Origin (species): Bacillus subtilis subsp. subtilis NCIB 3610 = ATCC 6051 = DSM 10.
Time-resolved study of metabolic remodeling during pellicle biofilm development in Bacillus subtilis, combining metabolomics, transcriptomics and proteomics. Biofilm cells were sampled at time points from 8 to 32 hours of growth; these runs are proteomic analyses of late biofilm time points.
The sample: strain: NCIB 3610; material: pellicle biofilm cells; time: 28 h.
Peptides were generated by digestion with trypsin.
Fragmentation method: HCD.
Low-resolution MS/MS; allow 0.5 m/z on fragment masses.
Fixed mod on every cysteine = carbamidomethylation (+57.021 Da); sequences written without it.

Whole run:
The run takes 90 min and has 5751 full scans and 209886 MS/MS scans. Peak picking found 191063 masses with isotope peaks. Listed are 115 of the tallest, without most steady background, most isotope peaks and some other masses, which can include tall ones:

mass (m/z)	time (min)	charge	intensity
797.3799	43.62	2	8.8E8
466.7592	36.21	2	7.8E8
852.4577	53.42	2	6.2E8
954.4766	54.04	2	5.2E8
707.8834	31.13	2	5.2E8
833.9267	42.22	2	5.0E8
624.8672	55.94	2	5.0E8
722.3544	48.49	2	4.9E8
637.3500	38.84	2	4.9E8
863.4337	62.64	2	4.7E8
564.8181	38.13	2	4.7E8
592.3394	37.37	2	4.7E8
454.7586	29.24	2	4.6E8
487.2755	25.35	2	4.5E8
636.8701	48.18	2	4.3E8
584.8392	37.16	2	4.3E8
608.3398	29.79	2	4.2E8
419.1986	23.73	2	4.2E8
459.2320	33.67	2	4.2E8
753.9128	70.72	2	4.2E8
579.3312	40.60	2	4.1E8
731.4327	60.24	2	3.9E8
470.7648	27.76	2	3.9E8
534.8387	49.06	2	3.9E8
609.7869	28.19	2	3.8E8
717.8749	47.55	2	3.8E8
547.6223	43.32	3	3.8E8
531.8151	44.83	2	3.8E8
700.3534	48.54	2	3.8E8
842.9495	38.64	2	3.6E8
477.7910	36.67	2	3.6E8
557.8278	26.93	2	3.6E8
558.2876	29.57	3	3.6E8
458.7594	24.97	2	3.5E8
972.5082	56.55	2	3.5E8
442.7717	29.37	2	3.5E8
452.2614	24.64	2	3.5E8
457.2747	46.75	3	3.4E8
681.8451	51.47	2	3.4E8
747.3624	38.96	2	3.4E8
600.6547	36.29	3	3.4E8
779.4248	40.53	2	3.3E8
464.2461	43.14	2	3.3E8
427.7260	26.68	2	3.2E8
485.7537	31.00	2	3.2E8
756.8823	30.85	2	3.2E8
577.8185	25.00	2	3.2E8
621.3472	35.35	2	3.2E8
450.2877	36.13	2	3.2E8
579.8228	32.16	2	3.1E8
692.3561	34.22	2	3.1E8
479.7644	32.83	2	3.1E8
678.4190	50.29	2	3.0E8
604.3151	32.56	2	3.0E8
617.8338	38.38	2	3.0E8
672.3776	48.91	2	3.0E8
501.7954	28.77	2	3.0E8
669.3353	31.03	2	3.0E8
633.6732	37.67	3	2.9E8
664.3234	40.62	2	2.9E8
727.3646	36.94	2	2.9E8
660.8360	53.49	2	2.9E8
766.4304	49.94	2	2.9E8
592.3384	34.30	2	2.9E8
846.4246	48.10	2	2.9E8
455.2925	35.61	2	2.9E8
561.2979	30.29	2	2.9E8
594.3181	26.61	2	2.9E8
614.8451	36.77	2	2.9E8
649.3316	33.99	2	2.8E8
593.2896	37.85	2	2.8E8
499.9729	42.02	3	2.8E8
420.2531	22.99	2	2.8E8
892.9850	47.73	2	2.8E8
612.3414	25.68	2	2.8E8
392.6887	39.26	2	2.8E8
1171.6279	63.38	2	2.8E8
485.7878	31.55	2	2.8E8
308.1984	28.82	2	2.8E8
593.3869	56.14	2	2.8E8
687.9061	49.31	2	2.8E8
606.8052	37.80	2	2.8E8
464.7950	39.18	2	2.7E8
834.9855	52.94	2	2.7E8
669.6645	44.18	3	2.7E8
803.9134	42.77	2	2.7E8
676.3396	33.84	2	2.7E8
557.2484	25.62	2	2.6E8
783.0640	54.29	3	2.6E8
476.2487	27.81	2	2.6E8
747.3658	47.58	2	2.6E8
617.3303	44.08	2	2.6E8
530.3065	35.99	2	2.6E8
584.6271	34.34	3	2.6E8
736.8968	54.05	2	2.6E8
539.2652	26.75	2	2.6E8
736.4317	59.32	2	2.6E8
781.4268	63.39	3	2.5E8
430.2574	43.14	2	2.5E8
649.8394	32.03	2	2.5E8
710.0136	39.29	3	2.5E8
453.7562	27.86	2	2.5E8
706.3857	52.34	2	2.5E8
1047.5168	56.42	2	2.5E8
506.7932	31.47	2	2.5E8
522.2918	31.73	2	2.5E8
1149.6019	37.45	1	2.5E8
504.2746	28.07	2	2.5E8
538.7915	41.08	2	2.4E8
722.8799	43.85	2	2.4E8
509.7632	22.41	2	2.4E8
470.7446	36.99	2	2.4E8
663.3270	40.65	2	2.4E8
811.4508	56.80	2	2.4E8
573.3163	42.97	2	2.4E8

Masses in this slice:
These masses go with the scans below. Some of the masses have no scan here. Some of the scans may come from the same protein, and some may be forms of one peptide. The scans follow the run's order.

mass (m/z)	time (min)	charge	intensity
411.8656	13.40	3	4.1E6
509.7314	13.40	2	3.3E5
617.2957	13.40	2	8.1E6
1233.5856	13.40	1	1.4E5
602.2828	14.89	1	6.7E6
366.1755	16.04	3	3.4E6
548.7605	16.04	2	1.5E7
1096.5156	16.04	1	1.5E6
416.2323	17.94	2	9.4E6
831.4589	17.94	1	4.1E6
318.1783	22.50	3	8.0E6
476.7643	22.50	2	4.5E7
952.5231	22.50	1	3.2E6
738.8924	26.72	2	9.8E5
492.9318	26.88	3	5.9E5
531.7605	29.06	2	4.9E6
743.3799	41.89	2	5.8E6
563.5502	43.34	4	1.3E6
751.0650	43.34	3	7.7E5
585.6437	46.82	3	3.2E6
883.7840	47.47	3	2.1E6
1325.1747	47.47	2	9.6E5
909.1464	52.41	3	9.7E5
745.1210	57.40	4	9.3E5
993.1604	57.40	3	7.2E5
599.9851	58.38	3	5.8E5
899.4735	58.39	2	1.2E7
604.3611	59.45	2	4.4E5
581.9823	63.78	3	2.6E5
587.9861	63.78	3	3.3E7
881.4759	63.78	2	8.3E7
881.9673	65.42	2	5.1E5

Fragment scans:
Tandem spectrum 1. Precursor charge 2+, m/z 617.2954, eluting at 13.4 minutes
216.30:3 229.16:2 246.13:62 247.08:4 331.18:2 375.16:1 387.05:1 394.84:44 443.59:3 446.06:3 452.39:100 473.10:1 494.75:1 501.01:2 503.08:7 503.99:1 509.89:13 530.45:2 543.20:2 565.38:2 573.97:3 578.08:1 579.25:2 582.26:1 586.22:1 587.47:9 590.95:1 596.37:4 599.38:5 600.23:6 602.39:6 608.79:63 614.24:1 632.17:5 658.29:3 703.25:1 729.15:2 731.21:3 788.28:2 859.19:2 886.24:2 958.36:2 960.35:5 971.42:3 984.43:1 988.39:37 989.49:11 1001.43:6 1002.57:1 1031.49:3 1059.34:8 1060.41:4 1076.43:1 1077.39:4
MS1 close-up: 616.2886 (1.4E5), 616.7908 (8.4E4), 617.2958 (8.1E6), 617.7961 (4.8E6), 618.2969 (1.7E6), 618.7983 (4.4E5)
Annotated peaks: 452.39 [y7++] | 246.13 [y2] | 394.84 [y6++] | 988.39 [b8] | 509.89 [y8++] | 989.49 [b8 isotope] | 1059.34 [b9] | 503.08 [y4] | 602.39 [b5] | 1001.43 [y8-NH3] | 632.17 [y5] | 960.35 [a8] | 1060.41 [b9 isotope] | 446.06 [b4] | 731.21 [b6] | 971.42 [b8-NH3] | 788.28 [y6] | 1002.57 [y8-NH3 isotope] | 503.99 [y4 isotope]
Call: SKDDREQEAR 99%
From: Flotillin-like protein FloT (floT, O32076)

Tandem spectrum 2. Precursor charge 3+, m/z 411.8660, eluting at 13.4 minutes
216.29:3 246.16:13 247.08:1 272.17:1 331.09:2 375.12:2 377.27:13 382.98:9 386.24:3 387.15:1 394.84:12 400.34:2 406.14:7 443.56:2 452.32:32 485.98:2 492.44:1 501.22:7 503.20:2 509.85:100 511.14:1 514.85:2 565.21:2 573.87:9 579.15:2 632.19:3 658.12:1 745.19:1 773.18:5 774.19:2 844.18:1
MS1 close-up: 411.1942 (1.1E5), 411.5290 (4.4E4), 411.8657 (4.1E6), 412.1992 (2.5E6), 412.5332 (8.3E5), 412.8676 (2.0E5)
The same neutral mass as scan 1, in a different charge state and at about the same time. The peaks in common include that scan's y2, y4, y5, y6++, y7++ and y8++.
Annotated peaks: 509.85 [y8++] | 452.32 [y7++] | 377.27 [y9-NH3+++ or y9-H2O+++] | 246.16 [y2] | 394.84 [y6++] | 382.98 [y9+++] | 573.87 [y9++] | 406.14 [parent-H2O+++] | 632.19 [y5] | 503.20 [y4] | 375.12 [y3] | 331.09 [b3]
Call: SKDDREQEAR 99%
From: Flotillin-like protein FloT (floT, O32076)

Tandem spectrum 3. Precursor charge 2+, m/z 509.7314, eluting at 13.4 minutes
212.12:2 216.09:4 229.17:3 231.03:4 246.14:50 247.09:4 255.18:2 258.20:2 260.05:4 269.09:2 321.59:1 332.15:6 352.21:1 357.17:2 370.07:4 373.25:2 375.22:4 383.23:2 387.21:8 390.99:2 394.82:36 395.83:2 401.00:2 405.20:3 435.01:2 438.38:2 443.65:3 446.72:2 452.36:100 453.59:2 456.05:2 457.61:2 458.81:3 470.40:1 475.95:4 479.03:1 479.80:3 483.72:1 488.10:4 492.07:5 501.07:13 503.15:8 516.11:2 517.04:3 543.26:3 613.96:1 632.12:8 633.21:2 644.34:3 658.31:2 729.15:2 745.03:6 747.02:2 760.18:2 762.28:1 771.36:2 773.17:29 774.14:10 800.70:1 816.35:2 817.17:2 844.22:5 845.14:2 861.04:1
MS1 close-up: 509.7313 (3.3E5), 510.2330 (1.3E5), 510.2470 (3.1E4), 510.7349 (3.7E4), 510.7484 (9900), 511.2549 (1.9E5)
Relative to scan 2, the neutral mass is about 215.13 Da lighter. Shared peaks include that scan's y2, y3, y4, y6++ and y7++.
Annotated peaks: 452.36 [y7++] | 246.14 [y2] | 394.82 [y6++] | 773.17 [b6] | 774.14 [b6 isotope] | 503.15 [y4] | 387.21 [b3] | 844.22 [b7] | 375.22 [y3] | 231.03 [b2] | 370.07 [b3-NH3] | 644.34 [b5] | 229.17 [y2-NH3] | 516.11 [b4] | 771.36 [y6-NH3] | 845.14 [b7 isotope]
Call: DDREQEAR 99%
From: Flotillin-like protein FloT (floT, O32076)

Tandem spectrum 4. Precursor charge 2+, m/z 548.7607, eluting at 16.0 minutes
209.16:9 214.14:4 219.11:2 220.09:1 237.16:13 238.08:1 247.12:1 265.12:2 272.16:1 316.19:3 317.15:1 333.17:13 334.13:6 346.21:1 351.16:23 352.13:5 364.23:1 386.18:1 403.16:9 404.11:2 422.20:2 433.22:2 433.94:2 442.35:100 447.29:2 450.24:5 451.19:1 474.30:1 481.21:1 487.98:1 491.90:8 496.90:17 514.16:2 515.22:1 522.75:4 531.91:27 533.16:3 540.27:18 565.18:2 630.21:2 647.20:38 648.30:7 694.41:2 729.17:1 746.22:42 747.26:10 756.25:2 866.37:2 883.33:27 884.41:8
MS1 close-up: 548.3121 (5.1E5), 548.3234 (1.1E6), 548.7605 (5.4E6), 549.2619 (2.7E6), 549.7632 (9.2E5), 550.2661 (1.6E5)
Annotated peaks: 442.35 [y8++] | 746.22 [y7] | 647.20 [y6] | 883.33 [y8] | 351.16 [b3] | 333.17 [b3-H2O] | 747.26 [y7 isotope] | 403.16 [y4] | 884.41 [y8 isotope] | 491.90 [y9++] | 648.30 [y6 isotope] | 450.24 [b4] | 352.13 [b3 isotope] | 214.14 [b2] | 433.22 [b4-NH3] | 565.18 [b5] | 404.11 [y4 isotope] | 451.19 [b4 isotope]
Call: NVHVDEGGNR 99%
From: Flotillin-like protein FloT (floT, O32076)

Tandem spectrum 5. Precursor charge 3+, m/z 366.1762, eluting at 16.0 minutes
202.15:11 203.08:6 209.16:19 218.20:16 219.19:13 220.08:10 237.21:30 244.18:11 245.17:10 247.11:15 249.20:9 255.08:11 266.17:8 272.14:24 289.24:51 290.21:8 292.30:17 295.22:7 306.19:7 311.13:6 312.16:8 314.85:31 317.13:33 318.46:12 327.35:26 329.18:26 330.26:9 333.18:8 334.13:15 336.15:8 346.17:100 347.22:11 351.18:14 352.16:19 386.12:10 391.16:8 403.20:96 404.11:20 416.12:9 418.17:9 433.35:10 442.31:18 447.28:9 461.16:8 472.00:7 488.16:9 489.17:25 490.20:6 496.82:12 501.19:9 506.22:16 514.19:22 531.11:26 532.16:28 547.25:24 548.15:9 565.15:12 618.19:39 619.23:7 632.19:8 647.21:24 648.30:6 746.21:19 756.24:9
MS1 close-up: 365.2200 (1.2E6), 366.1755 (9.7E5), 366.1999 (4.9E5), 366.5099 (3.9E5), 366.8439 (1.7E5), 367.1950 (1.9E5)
Same neutral mass as scan 4, at another charge and at about the same time. The peaks in common include scan 4's b3, b5, y4, y6, y7 and y8++.
Annotated peaks: 346.17 [y3] | 403.20 [y4] | 289.24 [y2] | 532.16 [y5] | 272.14 [y2-NH3] | 547.25 [b5-H2O] | 647.21 [y6] | 404.11 [y4 isotope] | 746.21 [y7] | 442.31 [y8++] | 334.13 [b3-NH3] | 351.18 [b3] | 565.15 [b5] | 386.12 [y4-NH3] | 548.15 [b5-H2O isotope] | 333.18 [b3-H2O] | 295.22 [y8+++] | 648.30 [y6 isotope]
Call: NVHVDEGGNR 99%
From: Flotillin-like protein FloT (floT, O32076)

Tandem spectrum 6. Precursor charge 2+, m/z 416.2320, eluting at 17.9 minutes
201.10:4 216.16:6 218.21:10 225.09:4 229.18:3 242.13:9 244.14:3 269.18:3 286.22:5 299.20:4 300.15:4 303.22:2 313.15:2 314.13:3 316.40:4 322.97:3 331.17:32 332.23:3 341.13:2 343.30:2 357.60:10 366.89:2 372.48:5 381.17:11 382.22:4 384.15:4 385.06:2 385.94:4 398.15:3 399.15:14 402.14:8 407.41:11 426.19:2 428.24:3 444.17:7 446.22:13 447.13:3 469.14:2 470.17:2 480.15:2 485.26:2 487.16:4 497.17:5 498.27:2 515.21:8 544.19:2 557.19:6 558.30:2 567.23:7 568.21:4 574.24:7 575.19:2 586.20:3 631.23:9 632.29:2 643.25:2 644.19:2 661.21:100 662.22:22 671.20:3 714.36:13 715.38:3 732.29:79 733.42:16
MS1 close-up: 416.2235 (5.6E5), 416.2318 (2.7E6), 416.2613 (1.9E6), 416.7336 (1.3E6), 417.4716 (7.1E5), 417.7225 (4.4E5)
Annotated peaks: 661.21 [y6] | 732.29 [y7] | 331.17 [y3] | 662.22 [y6 isotope] | 733.42 [y7 isotope] | 714.36 [y7-H2O] | 446.22 [y4] | 407.41 [parent-H2O++] | 357.60 [y7-H2O++] | 218.21 [y2] | 574.24 [y5] | 557.19 [y5-NH3] | 201.10 [y2-NH3] | 314.13 [y3-NH3] | 428.24 [y4-H2O] | 447.13 [y4 isotope] | 643.25 [y6-H2O] | 558.30 [y5-NH3 isotope] | 313.15 [y3-H2O] | 575.19 [y5 isotope]
Call: VASQDLAK 98%
From: Flotillin-like protein FloT (floT, O32076)

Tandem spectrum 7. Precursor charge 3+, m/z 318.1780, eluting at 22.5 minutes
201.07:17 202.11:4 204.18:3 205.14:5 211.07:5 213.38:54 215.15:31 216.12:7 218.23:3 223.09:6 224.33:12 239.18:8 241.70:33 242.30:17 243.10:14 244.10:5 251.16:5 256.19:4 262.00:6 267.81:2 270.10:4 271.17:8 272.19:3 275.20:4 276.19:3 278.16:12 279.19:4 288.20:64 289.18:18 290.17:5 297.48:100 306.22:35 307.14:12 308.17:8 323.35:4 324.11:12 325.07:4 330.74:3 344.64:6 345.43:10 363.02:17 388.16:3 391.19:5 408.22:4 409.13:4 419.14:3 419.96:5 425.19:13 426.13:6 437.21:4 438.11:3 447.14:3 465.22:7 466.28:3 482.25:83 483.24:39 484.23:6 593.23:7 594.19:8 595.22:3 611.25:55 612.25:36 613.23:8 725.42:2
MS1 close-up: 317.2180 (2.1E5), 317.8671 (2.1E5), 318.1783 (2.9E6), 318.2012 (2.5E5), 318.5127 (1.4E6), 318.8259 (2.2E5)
Annotated peaks: 482.25 [y4] | 288.20 [y2] | 611.25 [y5] | 213.38 [y3++] | 306.22 [y5++] | 241.70 [y4++] | 201.07 [a2] | 363.02 [y6++] | 425.19 [y3] | 324.11 [b3-H2O or b6-H2O++] | 594.19 [y5-NH3] | 271.17 [y2-NH3] | 595.22 [y5-NH3 isotope]
Call: EVLEGHLR 99%
From: Flotillin-like protein FloT (floT, O32076)

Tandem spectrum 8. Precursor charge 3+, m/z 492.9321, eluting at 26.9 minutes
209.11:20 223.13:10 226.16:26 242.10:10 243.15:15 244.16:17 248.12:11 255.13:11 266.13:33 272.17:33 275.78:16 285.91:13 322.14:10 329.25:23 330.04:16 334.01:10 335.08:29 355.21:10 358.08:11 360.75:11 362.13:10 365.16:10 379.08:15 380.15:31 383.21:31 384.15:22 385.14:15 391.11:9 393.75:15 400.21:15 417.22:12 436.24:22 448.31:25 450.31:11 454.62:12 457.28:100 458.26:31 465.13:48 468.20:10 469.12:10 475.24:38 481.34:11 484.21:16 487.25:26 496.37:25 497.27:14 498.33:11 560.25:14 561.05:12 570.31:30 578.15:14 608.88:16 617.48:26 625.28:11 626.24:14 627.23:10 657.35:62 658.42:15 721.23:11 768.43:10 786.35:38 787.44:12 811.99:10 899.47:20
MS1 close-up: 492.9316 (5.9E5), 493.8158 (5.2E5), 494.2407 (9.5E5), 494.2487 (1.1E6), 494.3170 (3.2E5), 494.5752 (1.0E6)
Annotated peaks: 457.28 [y4] | 657.35 [y6] | 786.35 [y7] | 272.17 [y2] | 458.26 [y4 isotope] | 383.21 [y3-NH3] | 570.31 [y5] | 617.48 [y11++] | 329.25 [y6++] | 899.47 [y8] | 244.16 [b2] | 658.42 [y6 isotope] | 400.21 [y3] | 393.75 [y7++] | 578.15 [b5] | 560.25 [y10++ or b5-H2O] | 454.62 [b8++ or y12+++] | 787.44 [y7 isotope] | 450.31 [y8++] | 255.13 [y2-NH3] | 358.08 [b3]
Call: DKNGYLESLGKPR 99%
From: Flotillin-like protein FloT (floT, O32076)

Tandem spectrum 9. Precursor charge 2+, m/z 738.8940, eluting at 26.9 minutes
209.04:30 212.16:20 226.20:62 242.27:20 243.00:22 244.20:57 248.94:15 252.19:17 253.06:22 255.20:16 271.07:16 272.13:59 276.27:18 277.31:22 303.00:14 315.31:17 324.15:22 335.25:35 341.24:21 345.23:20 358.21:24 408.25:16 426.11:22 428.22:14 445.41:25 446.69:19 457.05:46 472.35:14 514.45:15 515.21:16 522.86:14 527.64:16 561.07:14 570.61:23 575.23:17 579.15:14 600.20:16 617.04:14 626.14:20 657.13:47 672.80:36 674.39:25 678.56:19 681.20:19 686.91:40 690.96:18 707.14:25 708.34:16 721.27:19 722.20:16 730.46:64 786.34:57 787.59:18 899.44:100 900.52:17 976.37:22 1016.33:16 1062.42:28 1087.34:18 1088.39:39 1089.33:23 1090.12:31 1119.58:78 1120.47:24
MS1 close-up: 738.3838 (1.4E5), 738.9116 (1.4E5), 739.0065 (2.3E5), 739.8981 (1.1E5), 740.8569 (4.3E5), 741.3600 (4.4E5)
Same neutral mass as scan 8, in a different charge state and at about the same time. Recurring here: that scan's b2, b3, y2, y4, y6, y7 and y8.
Annotated peaks: 899.44 [y8] | 1119.58 [y10] | 226.20 [b2-H2O] | 272.13 [y2] | 244.20 [b2] | 786.34 [y7] | 657.13 [y6] | 457.05 [y4] | 1062.42 [y9] | 358.21 [b3] | 1120.47 [y10 isotope] | 900.52 [y8 isotope] | 561.07 [b5-NH3]
Call: DKNGYLESLGKPR 99%
From: Flotillin-like protein FloT (floT, O32076)

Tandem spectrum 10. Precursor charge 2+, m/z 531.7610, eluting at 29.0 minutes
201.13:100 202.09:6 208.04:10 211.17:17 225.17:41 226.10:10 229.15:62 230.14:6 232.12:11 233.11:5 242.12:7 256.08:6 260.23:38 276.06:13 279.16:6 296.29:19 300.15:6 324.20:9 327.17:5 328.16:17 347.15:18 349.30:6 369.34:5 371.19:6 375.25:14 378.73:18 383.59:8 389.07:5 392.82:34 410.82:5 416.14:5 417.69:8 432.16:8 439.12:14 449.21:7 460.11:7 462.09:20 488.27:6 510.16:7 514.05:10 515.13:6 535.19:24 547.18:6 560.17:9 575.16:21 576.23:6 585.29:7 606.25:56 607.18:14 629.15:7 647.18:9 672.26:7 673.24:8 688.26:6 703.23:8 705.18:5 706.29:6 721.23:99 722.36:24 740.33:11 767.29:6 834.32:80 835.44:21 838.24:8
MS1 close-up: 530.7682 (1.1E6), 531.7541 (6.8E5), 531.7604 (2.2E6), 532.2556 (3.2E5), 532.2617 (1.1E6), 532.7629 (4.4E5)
Annotated peaks: 201.13 [a2] | 721.23 [y6] | 834.32 [y7] | 229.15 [b2] | 606.25 [y5] | 260.23 [y2] | 535.19 [y4] | 722.36 [y6 isotope] | 835.44 [y7 isotope] | 211.17 [b2-H2O] | 607.18 [y5 isotope] | 375.25 [y3] | 439.12 [b4-H2O] | 324.20 [b3-H2O] | 703.23 [y6-H2O] | 510.16 [b5-H2O] | 242.12 [y2-H2O] | 688.26 [b6]
Call: EVLDACDIK 99%
From: Malonyl CoA-acyl carrier protein transacylase (fabD, P71019)

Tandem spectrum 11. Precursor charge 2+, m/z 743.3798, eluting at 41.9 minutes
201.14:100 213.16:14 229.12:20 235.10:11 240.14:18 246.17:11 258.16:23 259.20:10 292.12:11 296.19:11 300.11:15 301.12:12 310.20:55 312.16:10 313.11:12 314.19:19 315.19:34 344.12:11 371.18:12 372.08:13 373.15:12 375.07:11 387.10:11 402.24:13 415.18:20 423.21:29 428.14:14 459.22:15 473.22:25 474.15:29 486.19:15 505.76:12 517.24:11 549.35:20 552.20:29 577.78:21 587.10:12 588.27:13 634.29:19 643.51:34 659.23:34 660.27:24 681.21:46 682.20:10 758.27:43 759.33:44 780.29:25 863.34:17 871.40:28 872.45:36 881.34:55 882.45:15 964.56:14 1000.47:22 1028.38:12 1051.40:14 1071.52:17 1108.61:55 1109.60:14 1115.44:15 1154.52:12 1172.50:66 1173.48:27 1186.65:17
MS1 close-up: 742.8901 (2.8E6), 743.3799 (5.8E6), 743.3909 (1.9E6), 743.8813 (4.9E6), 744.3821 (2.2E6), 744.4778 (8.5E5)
Annotated peaks: 201.14 [b2] | 1172.50 [y10] | 310.20 [y2] | 881.34 [y7] | 681.21 [y5] | 643.51 [y11++] | 552.20 [y4] | 423.21 [y3] | 1173.48 [y10 isotope] | 780.29 [y6] | 314.19 [b3] | 863.34 [y7-H2O] | 882.45 [y7 isotope] | 1115.44 [y9] | 1028.38 [y8] | 1154.52 [y10-H2O] | 371.18 [b4] | 587.10 [b6-H2O or y10++] | 292.12 [y2-H2O] | 296.19 [b3-H2O] | 682.20 [y5 isotope]
Call: SILGSM(+15.99)TVEEIYK 99%
From: Flotillin-like protein FloT (floT, O32076)

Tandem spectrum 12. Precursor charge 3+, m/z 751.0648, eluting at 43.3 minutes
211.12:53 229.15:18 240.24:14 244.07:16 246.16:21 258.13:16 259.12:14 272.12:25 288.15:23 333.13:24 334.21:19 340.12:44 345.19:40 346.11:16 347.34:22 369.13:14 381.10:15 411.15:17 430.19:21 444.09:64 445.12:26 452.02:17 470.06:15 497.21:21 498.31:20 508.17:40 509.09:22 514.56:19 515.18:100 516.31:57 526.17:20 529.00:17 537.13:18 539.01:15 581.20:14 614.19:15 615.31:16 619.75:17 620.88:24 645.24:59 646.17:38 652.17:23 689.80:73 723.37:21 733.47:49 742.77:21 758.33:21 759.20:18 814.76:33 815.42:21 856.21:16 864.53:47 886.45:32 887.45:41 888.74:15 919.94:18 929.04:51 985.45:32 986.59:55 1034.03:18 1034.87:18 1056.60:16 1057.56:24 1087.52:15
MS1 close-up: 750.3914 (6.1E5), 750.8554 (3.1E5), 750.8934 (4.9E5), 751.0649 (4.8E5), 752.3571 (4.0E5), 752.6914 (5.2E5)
Annotated peaks: 515.18 [y5] | 689.80 [y19+++] | 929.04 [y17++] | 864.53 [b9 or y16++] | 887.45 [y8] | 814.76 [y15++] | 985.45 [y18++] | 620.88 [y11++] | 347.34 [y3] | 742.77 [y13++] | 497.21 [y5-H2O or b10-H2O++] | 1034.03 [y19++] | 258.13 [y2-H2O or y5++]
Call: AIPLEVSGPFHSELMKPAAEK 99%
From: Malonyl CoA-acyl carrier protein transacylase (fabD, P71019)

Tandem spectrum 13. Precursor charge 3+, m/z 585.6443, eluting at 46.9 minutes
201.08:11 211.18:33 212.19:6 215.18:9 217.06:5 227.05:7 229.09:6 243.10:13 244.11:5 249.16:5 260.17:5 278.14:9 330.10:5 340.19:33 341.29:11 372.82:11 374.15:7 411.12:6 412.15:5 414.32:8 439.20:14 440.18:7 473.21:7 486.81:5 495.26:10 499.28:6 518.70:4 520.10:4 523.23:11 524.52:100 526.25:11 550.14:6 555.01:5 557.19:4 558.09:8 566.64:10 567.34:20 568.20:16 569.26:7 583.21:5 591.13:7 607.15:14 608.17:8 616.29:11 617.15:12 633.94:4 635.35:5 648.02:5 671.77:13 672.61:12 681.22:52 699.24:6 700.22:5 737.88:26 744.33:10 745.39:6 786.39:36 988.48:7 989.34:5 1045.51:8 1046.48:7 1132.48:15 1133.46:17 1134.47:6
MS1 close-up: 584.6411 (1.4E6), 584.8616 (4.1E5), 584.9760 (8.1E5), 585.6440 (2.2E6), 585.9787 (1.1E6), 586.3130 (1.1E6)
Against scan 12, the neutral mass is about 496.26 Da lighter. Shifted by that mass, divided by the ion's charge: scan 12's y11++ to 372.82 (y6++ here), y15++ to 566.64 (y10++ here), y17++ to 681.22 (y12++ here), y19++ to 786.39 (y14++ here), y19+++ to 524.52 (y14+++ here).
Annotated peaks: 524.52 [y14+++] | 681.22 [y12++] | 786.39 [y14++] | 1132.48 [y10] | 607.15 [y5] | 671.77 [y12-H2O++] | 616.29 [y11++] | 372.82 [y6++] | 523.23 [y9++] | 744.33 [y6] | 566.64 [y10++] | 278.14 [y2] | 1045.51 [y9] | 374.15 [y3-NH3] | 988.48 [y8] | 745.39 [y6 isotope] | 989.34 [y8 isotope] | 260.17 [y2-H2O] | 520.10 [y4]
Call: AIPLEVSGPFHSELMK 99%
From: Malonyl CoA-acyl carrier protein transacylase (fabD, P71019)

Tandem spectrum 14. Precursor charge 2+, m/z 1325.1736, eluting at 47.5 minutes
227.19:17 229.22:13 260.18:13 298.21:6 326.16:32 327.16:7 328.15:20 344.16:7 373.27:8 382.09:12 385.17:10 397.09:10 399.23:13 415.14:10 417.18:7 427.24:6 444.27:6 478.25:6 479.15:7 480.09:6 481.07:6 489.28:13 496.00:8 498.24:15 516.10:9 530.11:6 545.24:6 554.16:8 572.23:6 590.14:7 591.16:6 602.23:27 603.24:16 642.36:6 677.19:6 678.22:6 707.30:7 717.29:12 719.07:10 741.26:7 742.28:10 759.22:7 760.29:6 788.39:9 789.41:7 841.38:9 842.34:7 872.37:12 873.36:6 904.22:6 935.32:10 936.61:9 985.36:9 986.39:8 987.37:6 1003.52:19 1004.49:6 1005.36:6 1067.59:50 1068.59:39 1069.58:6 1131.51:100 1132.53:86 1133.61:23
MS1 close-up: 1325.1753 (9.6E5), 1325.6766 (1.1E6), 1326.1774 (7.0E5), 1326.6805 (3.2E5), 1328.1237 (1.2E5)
Annotated peaks: 1131.51 [y11] | 1132.53 [y11 isotope] | 1067.59 [y20++] | 602.23 [y6] | 328.15 [b3] | 498.24 [b5-H2O] | 260.18 [y2] | 717.29 [y7] | 397.09 [b4-H2O] | 415.14 [b4] | 935.32 [y9] | 742.28 [b7] | 516.10 [b5] | 788.39 [y8] | 841.38 [b8] | 373.27 [y3] | 427.24 [y4-NH3] | 444.27 [y4] | 545.24 [y5]
Call: LDVSTPEVYTEQGVPVM(+15.99)ADGTAIIK 99%
From: Flotillin-like protein FloT (floT, O32076)

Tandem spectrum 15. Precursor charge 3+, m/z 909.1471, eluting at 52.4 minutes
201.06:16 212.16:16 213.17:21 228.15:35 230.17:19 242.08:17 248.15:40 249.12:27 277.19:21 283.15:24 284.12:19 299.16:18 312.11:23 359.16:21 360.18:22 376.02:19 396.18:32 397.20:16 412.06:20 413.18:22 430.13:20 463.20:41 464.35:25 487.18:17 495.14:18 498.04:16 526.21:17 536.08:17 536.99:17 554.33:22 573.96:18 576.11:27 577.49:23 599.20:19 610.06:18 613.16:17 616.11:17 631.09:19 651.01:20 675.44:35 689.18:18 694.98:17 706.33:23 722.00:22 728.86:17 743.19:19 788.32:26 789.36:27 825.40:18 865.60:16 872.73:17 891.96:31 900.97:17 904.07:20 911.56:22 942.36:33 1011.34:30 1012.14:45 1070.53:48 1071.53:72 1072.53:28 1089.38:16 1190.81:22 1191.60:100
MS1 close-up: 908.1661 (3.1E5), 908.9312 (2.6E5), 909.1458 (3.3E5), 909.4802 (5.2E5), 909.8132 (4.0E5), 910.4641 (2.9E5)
Annotated peaks: 1070.53 [y11] | 463.20 [y5] | 675.44 [y7] | 942.36 [y18++] | 576.11 [y6] | 788.32 [y8] | 312.11 [b3-H2O] | 359.16 [y4-NH3] | 743.19 [b7] | 376.02 [y4] | 825.40 [b8-NH3] | 487.18 [y10++] | 613.16 [b6-NH3] | 201.06 [b2]
Call: VTEEGNLVQLANLNCPGQIVISGTAK 90%
From: Malonyl CoA-acyl carrier protein transacylase (fabD, P71019)

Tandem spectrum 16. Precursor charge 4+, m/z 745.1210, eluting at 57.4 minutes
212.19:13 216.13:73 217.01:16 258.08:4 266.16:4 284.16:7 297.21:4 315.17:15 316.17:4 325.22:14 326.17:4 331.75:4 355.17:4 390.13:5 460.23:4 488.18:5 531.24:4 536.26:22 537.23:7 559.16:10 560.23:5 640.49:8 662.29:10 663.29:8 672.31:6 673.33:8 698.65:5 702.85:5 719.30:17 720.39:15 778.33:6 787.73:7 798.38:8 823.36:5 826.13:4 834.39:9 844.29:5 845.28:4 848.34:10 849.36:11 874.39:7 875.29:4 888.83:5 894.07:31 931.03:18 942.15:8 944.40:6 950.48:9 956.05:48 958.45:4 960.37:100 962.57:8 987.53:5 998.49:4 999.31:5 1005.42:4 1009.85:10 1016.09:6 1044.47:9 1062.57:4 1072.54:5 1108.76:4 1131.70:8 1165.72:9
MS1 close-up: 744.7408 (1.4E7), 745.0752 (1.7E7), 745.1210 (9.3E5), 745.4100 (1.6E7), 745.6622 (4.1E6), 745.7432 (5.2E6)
Annotated peaks: 325.22 [b3-NH3] | 950.48 [b19-H2O++ or y28+++] | 834.39 [y8] | 1131.70 [y11] | 1016.09 [b20++] | 702.85 [y14++] | 1072.54 [b21++] | 460.23 [y4] | 531.24 [y5]
Call: KRGEFMNEAVPAGEGAMAAILGMDAEALK 90%
From: Malonyl CoA-acyl carrier protein transacylase (fabD, P71019)

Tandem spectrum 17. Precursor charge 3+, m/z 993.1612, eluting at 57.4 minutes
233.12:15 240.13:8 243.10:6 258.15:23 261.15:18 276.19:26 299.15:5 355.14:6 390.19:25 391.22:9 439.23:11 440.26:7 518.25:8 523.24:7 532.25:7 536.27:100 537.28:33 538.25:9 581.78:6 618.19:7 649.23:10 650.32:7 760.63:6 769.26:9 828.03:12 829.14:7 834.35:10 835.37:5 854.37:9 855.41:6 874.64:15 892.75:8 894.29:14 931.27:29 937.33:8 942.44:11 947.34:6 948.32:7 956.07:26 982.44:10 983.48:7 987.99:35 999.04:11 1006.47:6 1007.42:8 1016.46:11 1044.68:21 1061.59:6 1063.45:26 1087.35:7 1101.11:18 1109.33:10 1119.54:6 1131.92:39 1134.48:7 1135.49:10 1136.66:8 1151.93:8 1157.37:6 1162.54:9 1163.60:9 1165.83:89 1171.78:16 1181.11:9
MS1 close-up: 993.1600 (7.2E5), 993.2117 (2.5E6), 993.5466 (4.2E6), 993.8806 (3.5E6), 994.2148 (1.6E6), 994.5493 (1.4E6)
Same neutral mass as scan 16, at another charge and at about the same time. The peaks in common include scan 16's b20++, y8 and y11.
Annotated peaks: 1131.92 [y11] | 1063.45 [b9] | 1101.11 [b22++] | 1016.46 [b20++] | 834.35 [y8] | 1162.54 [b10] | 532.25 [b9++] | 618.19 [b5] | 581.78 [b10++] | 947.34 [y9] | 243.10 [y2-NH3] | 835.37 [y8 isotope]
Call: KRGEFMNEAVPAGEGAMAAILGMDAEALK 90%
From: Malonyl CoA-acyl carrier protein transacylase (fabD, P71019)

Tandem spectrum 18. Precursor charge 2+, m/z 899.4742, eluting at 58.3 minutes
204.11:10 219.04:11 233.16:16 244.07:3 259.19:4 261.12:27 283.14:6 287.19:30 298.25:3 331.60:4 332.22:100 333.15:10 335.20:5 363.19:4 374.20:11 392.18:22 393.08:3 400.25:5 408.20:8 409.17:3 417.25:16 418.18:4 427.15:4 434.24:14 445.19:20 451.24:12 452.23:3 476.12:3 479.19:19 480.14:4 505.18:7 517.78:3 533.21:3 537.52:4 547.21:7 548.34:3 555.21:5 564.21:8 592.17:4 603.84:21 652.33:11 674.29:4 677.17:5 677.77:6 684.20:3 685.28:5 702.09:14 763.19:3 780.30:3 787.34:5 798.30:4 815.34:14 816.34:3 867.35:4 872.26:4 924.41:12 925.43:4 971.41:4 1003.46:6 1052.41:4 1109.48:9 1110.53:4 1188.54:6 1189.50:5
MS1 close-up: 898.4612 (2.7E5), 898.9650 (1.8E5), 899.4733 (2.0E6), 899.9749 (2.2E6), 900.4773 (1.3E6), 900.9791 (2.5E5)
Annotated peaks: 332.22 [b3] | 392.18 [y4] | 603.84 [y12++] | 445.19 [b4] | 417.25 [a4] | 434.24 [y8++] | 924.41 [y9] | 374.20 [y4-H2O] | 652.33 [y6] | 204.11 [y2] | 1109.48 [y11] | 505.18 [y5] | 1188.54 [y12-H2O] | 335.20 [y3] | 555.21 [y11++] | 592.17 [b5] | 427.15 [b4-H2O] | 1110.53 [y11 isotope] | 1052.41 [y10] | 867.35 [y8] | 925.43 [y9 isotope] | 393.08 [y4 isotope] | 780.30 [y7]
Call: IAFLFPGQGSQFIGMGK 98%
From: Malonyl CoA-acyl carrier protein transacylase (fabD, P71019)

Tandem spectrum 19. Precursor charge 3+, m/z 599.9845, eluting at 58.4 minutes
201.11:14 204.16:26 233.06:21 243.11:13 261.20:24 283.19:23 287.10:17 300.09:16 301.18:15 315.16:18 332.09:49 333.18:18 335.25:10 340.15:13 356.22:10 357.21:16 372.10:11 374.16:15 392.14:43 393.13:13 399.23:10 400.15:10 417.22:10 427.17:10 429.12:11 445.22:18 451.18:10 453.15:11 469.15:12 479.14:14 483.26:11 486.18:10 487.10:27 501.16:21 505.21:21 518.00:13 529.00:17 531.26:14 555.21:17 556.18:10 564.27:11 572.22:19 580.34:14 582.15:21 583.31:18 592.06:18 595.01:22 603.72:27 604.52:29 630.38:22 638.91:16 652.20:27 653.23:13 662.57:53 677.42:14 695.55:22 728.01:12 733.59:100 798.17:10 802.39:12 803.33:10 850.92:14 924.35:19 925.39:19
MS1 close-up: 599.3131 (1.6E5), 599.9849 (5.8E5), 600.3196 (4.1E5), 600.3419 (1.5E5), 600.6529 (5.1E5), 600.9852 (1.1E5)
Same neutral mass as scan 18, at another charge and at about the same time. Recurring here: scan 18's b4, y2, y4, y5, y6, y9, y11++ and y12++.
Annotated peaks: 733.59 [y14++] | 332.09 [b3] | 392.14 [y4] | 603.72 [y12++] | 652.20 [y6] | 204.16 [y2] | 505.21 [y5] | 924.35 [y9] | 445.22 [b4] | 555.21 [y11++] | 374.16 [y4-H2O] | 677.42 [y13++] | 393.13 [y4 isotope] | 653.23 [y6 isotope] | 427.17 [b4-H2O] | 417.22 [a4]
Call: IAFLFPGQGSQFIGMGK 99%
From: Malonyl CoA-acyl carrier protein transacylase (fabD, P71019)

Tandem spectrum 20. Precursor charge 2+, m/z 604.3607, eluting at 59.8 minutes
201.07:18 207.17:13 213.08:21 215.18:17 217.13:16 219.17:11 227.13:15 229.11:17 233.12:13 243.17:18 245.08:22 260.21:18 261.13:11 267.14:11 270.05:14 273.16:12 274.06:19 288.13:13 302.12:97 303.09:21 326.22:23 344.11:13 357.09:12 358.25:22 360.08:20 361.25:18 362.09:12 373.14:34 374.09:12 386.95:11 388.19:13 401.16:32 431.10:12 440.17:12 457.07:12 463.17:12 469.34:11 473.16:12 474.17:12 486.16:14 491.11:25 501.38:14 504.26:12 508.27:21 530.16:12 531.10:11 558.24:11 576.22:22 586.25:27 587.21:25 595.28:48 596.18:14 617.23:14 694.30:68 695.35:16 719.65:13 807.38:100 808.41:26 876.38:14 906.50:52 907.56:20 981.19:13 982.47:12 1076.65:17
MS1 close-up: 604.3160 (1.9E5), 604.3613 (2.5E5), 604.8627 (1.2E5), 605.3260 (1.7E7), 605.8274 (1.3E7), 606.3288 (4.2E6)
Annotated peaks: 807.38 [y7] | 302.12 [b3] | 694.30 [y6] | 906.50 [y8] | 373.14 [a4] | 401.16 [b4] | 808.41 [y7 isotope] | 508.27 [y4] | 907.56 [y8 isotope] | 274.06 [a3] | 260.21 [y2] | 1076.65 [y10] | 695.35 [y6 isotope] | 344.11 [y3-NH3]
Call: MGLVIVSFTIK 99%
From: Flotillin-like protein FloT (floT, O32076)

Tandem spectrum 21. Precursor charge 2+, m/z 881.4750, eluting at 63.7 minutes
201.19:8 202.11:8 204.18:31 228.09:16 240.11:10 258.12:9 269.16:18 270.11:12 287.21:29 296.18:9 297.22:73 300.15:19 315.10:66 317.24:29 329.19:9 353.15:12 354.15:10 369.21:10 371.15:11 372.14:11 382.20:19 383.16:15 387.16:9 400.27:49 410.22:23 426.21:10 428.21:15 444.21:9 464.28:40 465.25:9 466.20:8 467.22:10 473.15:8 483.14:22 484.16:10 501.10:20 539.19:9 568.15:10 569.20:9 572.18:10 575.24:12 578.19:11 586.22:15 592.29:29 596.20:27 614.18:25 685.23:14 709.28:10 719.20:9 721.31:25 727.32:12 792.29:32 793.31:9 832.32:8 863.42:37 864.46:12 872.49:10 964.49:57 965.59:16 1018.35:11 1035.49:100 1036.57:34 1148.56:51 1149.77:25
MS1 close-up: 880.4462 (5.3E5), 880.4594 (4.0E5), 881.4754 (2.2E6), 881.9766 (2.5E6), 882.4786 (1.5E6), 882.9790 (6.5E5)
Annotated peaks: 1035.49 [y10] | 315.10 [b4] | 964.49 [y9] | 1148.56 [y11] | 464.28 [y4] | 863.42 [y8] | 1036.57 [y10 isotope] | 792.29 [y7] | 204.18 [y2] | 287.21 [a4] | 317.24 [y3] | 592.29 [y5] | 596.20 [b7-H2O] | 614.18 [b7] | 721.31 [y6] | 410.22 [b5-H2O] | 300.15 [y3-NH3] | 228.09 [b3] | 965.59 [y9 isotope] | 428.21 [b5] | 586.22 [a7] | 727.32 [b8] | 575.24 [y5-NH3 or y11++] | 864.46 [y8 isotope] | 872.49 [parent-H2O++] | 467.22 [b6-H2O] | 709.28 [b8-H2O] | 793.31 [y7 isotope] | 465.25 [y4 isotope]
Call: IGGSIGEIATAAEQFLGK 99%
From: Flotillin-like protein FloT (floT, O32076)

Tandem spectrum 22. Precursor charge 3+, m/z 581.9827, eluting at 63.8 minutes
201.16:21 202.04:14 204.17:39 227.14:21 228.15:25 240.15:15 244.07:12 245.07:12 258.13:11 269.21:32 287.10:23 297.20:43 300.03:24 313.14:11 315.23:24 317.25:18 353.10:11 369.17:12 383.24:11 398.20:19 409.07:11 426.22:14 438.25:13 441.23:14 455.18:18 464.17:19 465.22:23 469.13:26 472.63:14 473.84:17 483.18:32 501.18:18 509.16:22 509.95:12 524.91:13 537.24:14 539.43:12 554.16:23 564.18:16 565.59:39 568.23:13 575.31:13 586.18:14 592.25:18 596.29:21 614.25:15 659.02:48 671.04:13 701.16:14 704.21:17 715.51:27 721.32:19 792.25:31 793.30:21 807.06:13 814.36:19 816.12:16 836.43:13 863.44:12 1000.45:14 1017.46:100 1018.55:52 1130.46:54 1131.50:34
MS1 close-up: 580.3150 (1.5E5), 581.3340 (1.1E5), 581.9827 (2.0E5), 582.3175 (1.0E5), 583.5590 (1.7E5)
Relative to scan 21, the neutral mass is about 18.01 Da lighter. Recurring here: that scan's b7, y2, y3, y4, y5, y6, y7 and y8. Shifted by that mass: that scan's y10 to 1017.46, y11 to 1130.46.
Annotated peaks: 1017.46 [y10] | 1130.46 [y11] | 1018.55 [y10 isotope] | 659.02 [y13++] | 204.17 [y2] | 565.59 [y11++] | 1131.50 [y11 isotope] | 792.25 [y7] | 715.51 [y14++] | 228.15 [b3] | 315.23 [b4] | 509.16 [y10++] | 596.29 [b7-H2O] | 464.17 [y4] | 721.32 [y6] | 317.25 [y3] | 592.25 [y5] | 473.84 [y9++] | 816.12 [y17++] | 614.25 [b7] | 441.23 [b10++] | 575.31 [y5-NH3] | 863.44 [y8]
Call: IGGSIGEIAT(-18.01)AAEQFLGK 90%
From: Flotillin-like protein FloT (floT, O32076)

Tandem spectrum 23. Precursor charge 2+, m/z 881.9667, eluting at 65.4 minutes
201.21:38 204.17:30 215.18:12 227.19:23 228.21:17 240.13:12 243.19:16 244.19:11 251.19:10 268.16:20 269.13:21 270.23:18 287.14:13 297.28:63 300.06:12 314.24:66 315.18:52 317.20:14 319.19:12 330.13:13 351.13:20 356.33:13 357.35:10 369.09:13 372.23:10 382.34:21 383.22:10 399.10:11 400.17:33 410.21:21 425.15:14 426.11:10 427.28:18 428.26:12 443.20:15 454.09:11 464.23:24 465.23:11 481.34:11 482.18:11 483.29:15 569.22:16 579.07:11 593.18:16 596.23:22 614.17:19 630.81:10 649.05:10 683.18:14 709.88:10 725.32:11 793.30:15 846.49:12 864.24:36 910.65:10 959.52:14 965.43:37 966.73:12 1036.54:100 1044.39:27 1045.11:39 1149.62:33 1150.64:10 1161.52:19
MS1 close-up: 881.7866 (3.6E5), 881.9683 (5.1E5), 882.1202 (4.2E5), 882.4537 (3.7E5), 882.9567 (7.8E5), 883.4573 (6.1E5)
Against scan 21, this peptide measures about 0.98 Da heavier. Recurring here: that scan's b7, y2, y3 and y4.
Annotated peaks: 1036.54 [y10] | 297.28 [b4-H2O] | 965.43 [y9] | 864.24 [y8] | 1149.62 [y11] | 400.17 [a5] | 204.17 [y2] | 464.23 [y4] | 596.23 [b7-H2O] | 410.21 [b5-H2O] | 614.17 [b7] | 593.18 [y5] | 793.30 [y7] | 483.29 [y9++] | 317.20 [y3] | 287.14 [a4] | 846.49 [y8-H2O] | 1150.64 [y11 isotope]
Call: IGGSIGEIATAAEQ(+0.98)FLGK 95%
From: Flotillin-like protein FloT (floT, O32076)

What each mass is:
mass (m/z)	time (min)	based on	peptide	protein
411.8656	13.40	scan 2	SKDDREQEAR	floT
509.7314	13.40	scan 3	DDREQEAR	floT
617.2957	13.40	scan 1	SKDDREQEAR	floT
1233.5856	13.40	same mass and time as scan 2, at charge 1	SKDDREQEAR	floT
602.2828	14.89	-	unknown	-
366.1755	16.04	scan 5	NVHVDEGGNR	floT
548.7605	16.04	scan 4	NVHVDEGGNR	floT
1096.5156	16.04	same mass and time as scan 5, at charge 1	NVHVDEGGNR	floT
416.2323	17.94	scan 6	VASQDLAK	floT
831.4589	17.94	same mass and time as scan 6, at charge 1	VASQDLAK	floT
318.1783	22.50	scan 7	EVLEGHLR	floT
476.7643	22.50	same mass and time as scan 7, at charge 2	EVLEGHLR	floT
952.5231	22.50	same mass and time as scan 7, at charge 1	EVLEGHLR	floT
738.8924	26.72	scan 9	DKNGYLESLGKPR	floT
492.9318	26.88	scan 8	DKNGYLESLGKPR	floT
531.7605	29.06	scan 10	EVLDACDIK	fabD
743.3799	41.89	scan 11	SILGSM(+15.99)TVEEIYK	floT
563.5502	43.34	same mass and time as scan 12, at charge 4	AIPLEVSGPFHSELMKPAAEK	fabD
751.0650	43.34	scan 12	AIPLEVSGPFHSELMKPAAEK	fabD
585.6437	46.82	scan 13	AIPLEVSGPFHSELMK	fabD
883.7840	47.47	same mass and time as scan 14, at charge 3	LDVSTPEVYTEQGVPVM(+15.99)ADGTAIIK	floT
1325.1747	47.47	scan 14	LDVSTPEVYTEQGVPVM(+15.99)ADGTAIIK	floT
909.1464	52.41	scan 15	VTEEGNLVQLANLNCPGQIVISGTAK	fabD
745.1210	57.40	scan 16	KRGEFMNEAVPAGEGAMAAILGMDAEALK	fabD
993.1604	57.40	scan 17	KRGEFMNEAVPAGEGAMAAILGMDAEALK	fabD
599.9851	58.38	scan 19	IAFLFPGQGSQFIGMGK	fabD
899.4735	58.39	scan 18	IAFLFPGQGSQFIGMGK	fabD
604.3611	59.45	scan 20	MGLVIVSFTIK	floT
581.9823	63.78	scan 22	IGGSIGEIAT(-18.01)AAEQFLGK	floT
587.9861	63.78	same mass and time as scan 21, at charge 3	IGGSIGEIATAAEQFLGK	floT
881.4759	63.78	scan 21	IGGSIGEIATAAEQFLGK	floT
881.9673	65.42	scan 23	IGGSIGEIATAAEQ(+0.98)FLGK	floT

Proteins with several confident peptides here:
- Scans 1, 2, 3, 4, 5, 6, 7, 8, 9, 11, 14, 20, 21, 22 and 23: 10 peptides of Flotillin-like protein FloT (floT, O32076). These scans cover residues 47-56, 84-157, 169-187 and 191-203 of its 509 residues.
- Scans 10, 12, 13, 15, 16, 17, 18 and 19: 6 peptides of Malonyl CoA-acyl carrier protein transacylase (fabD, P71019). These scans cover residues 4-20, 115-143, 149-174, 191-211 and 214-222 of its 317 residues.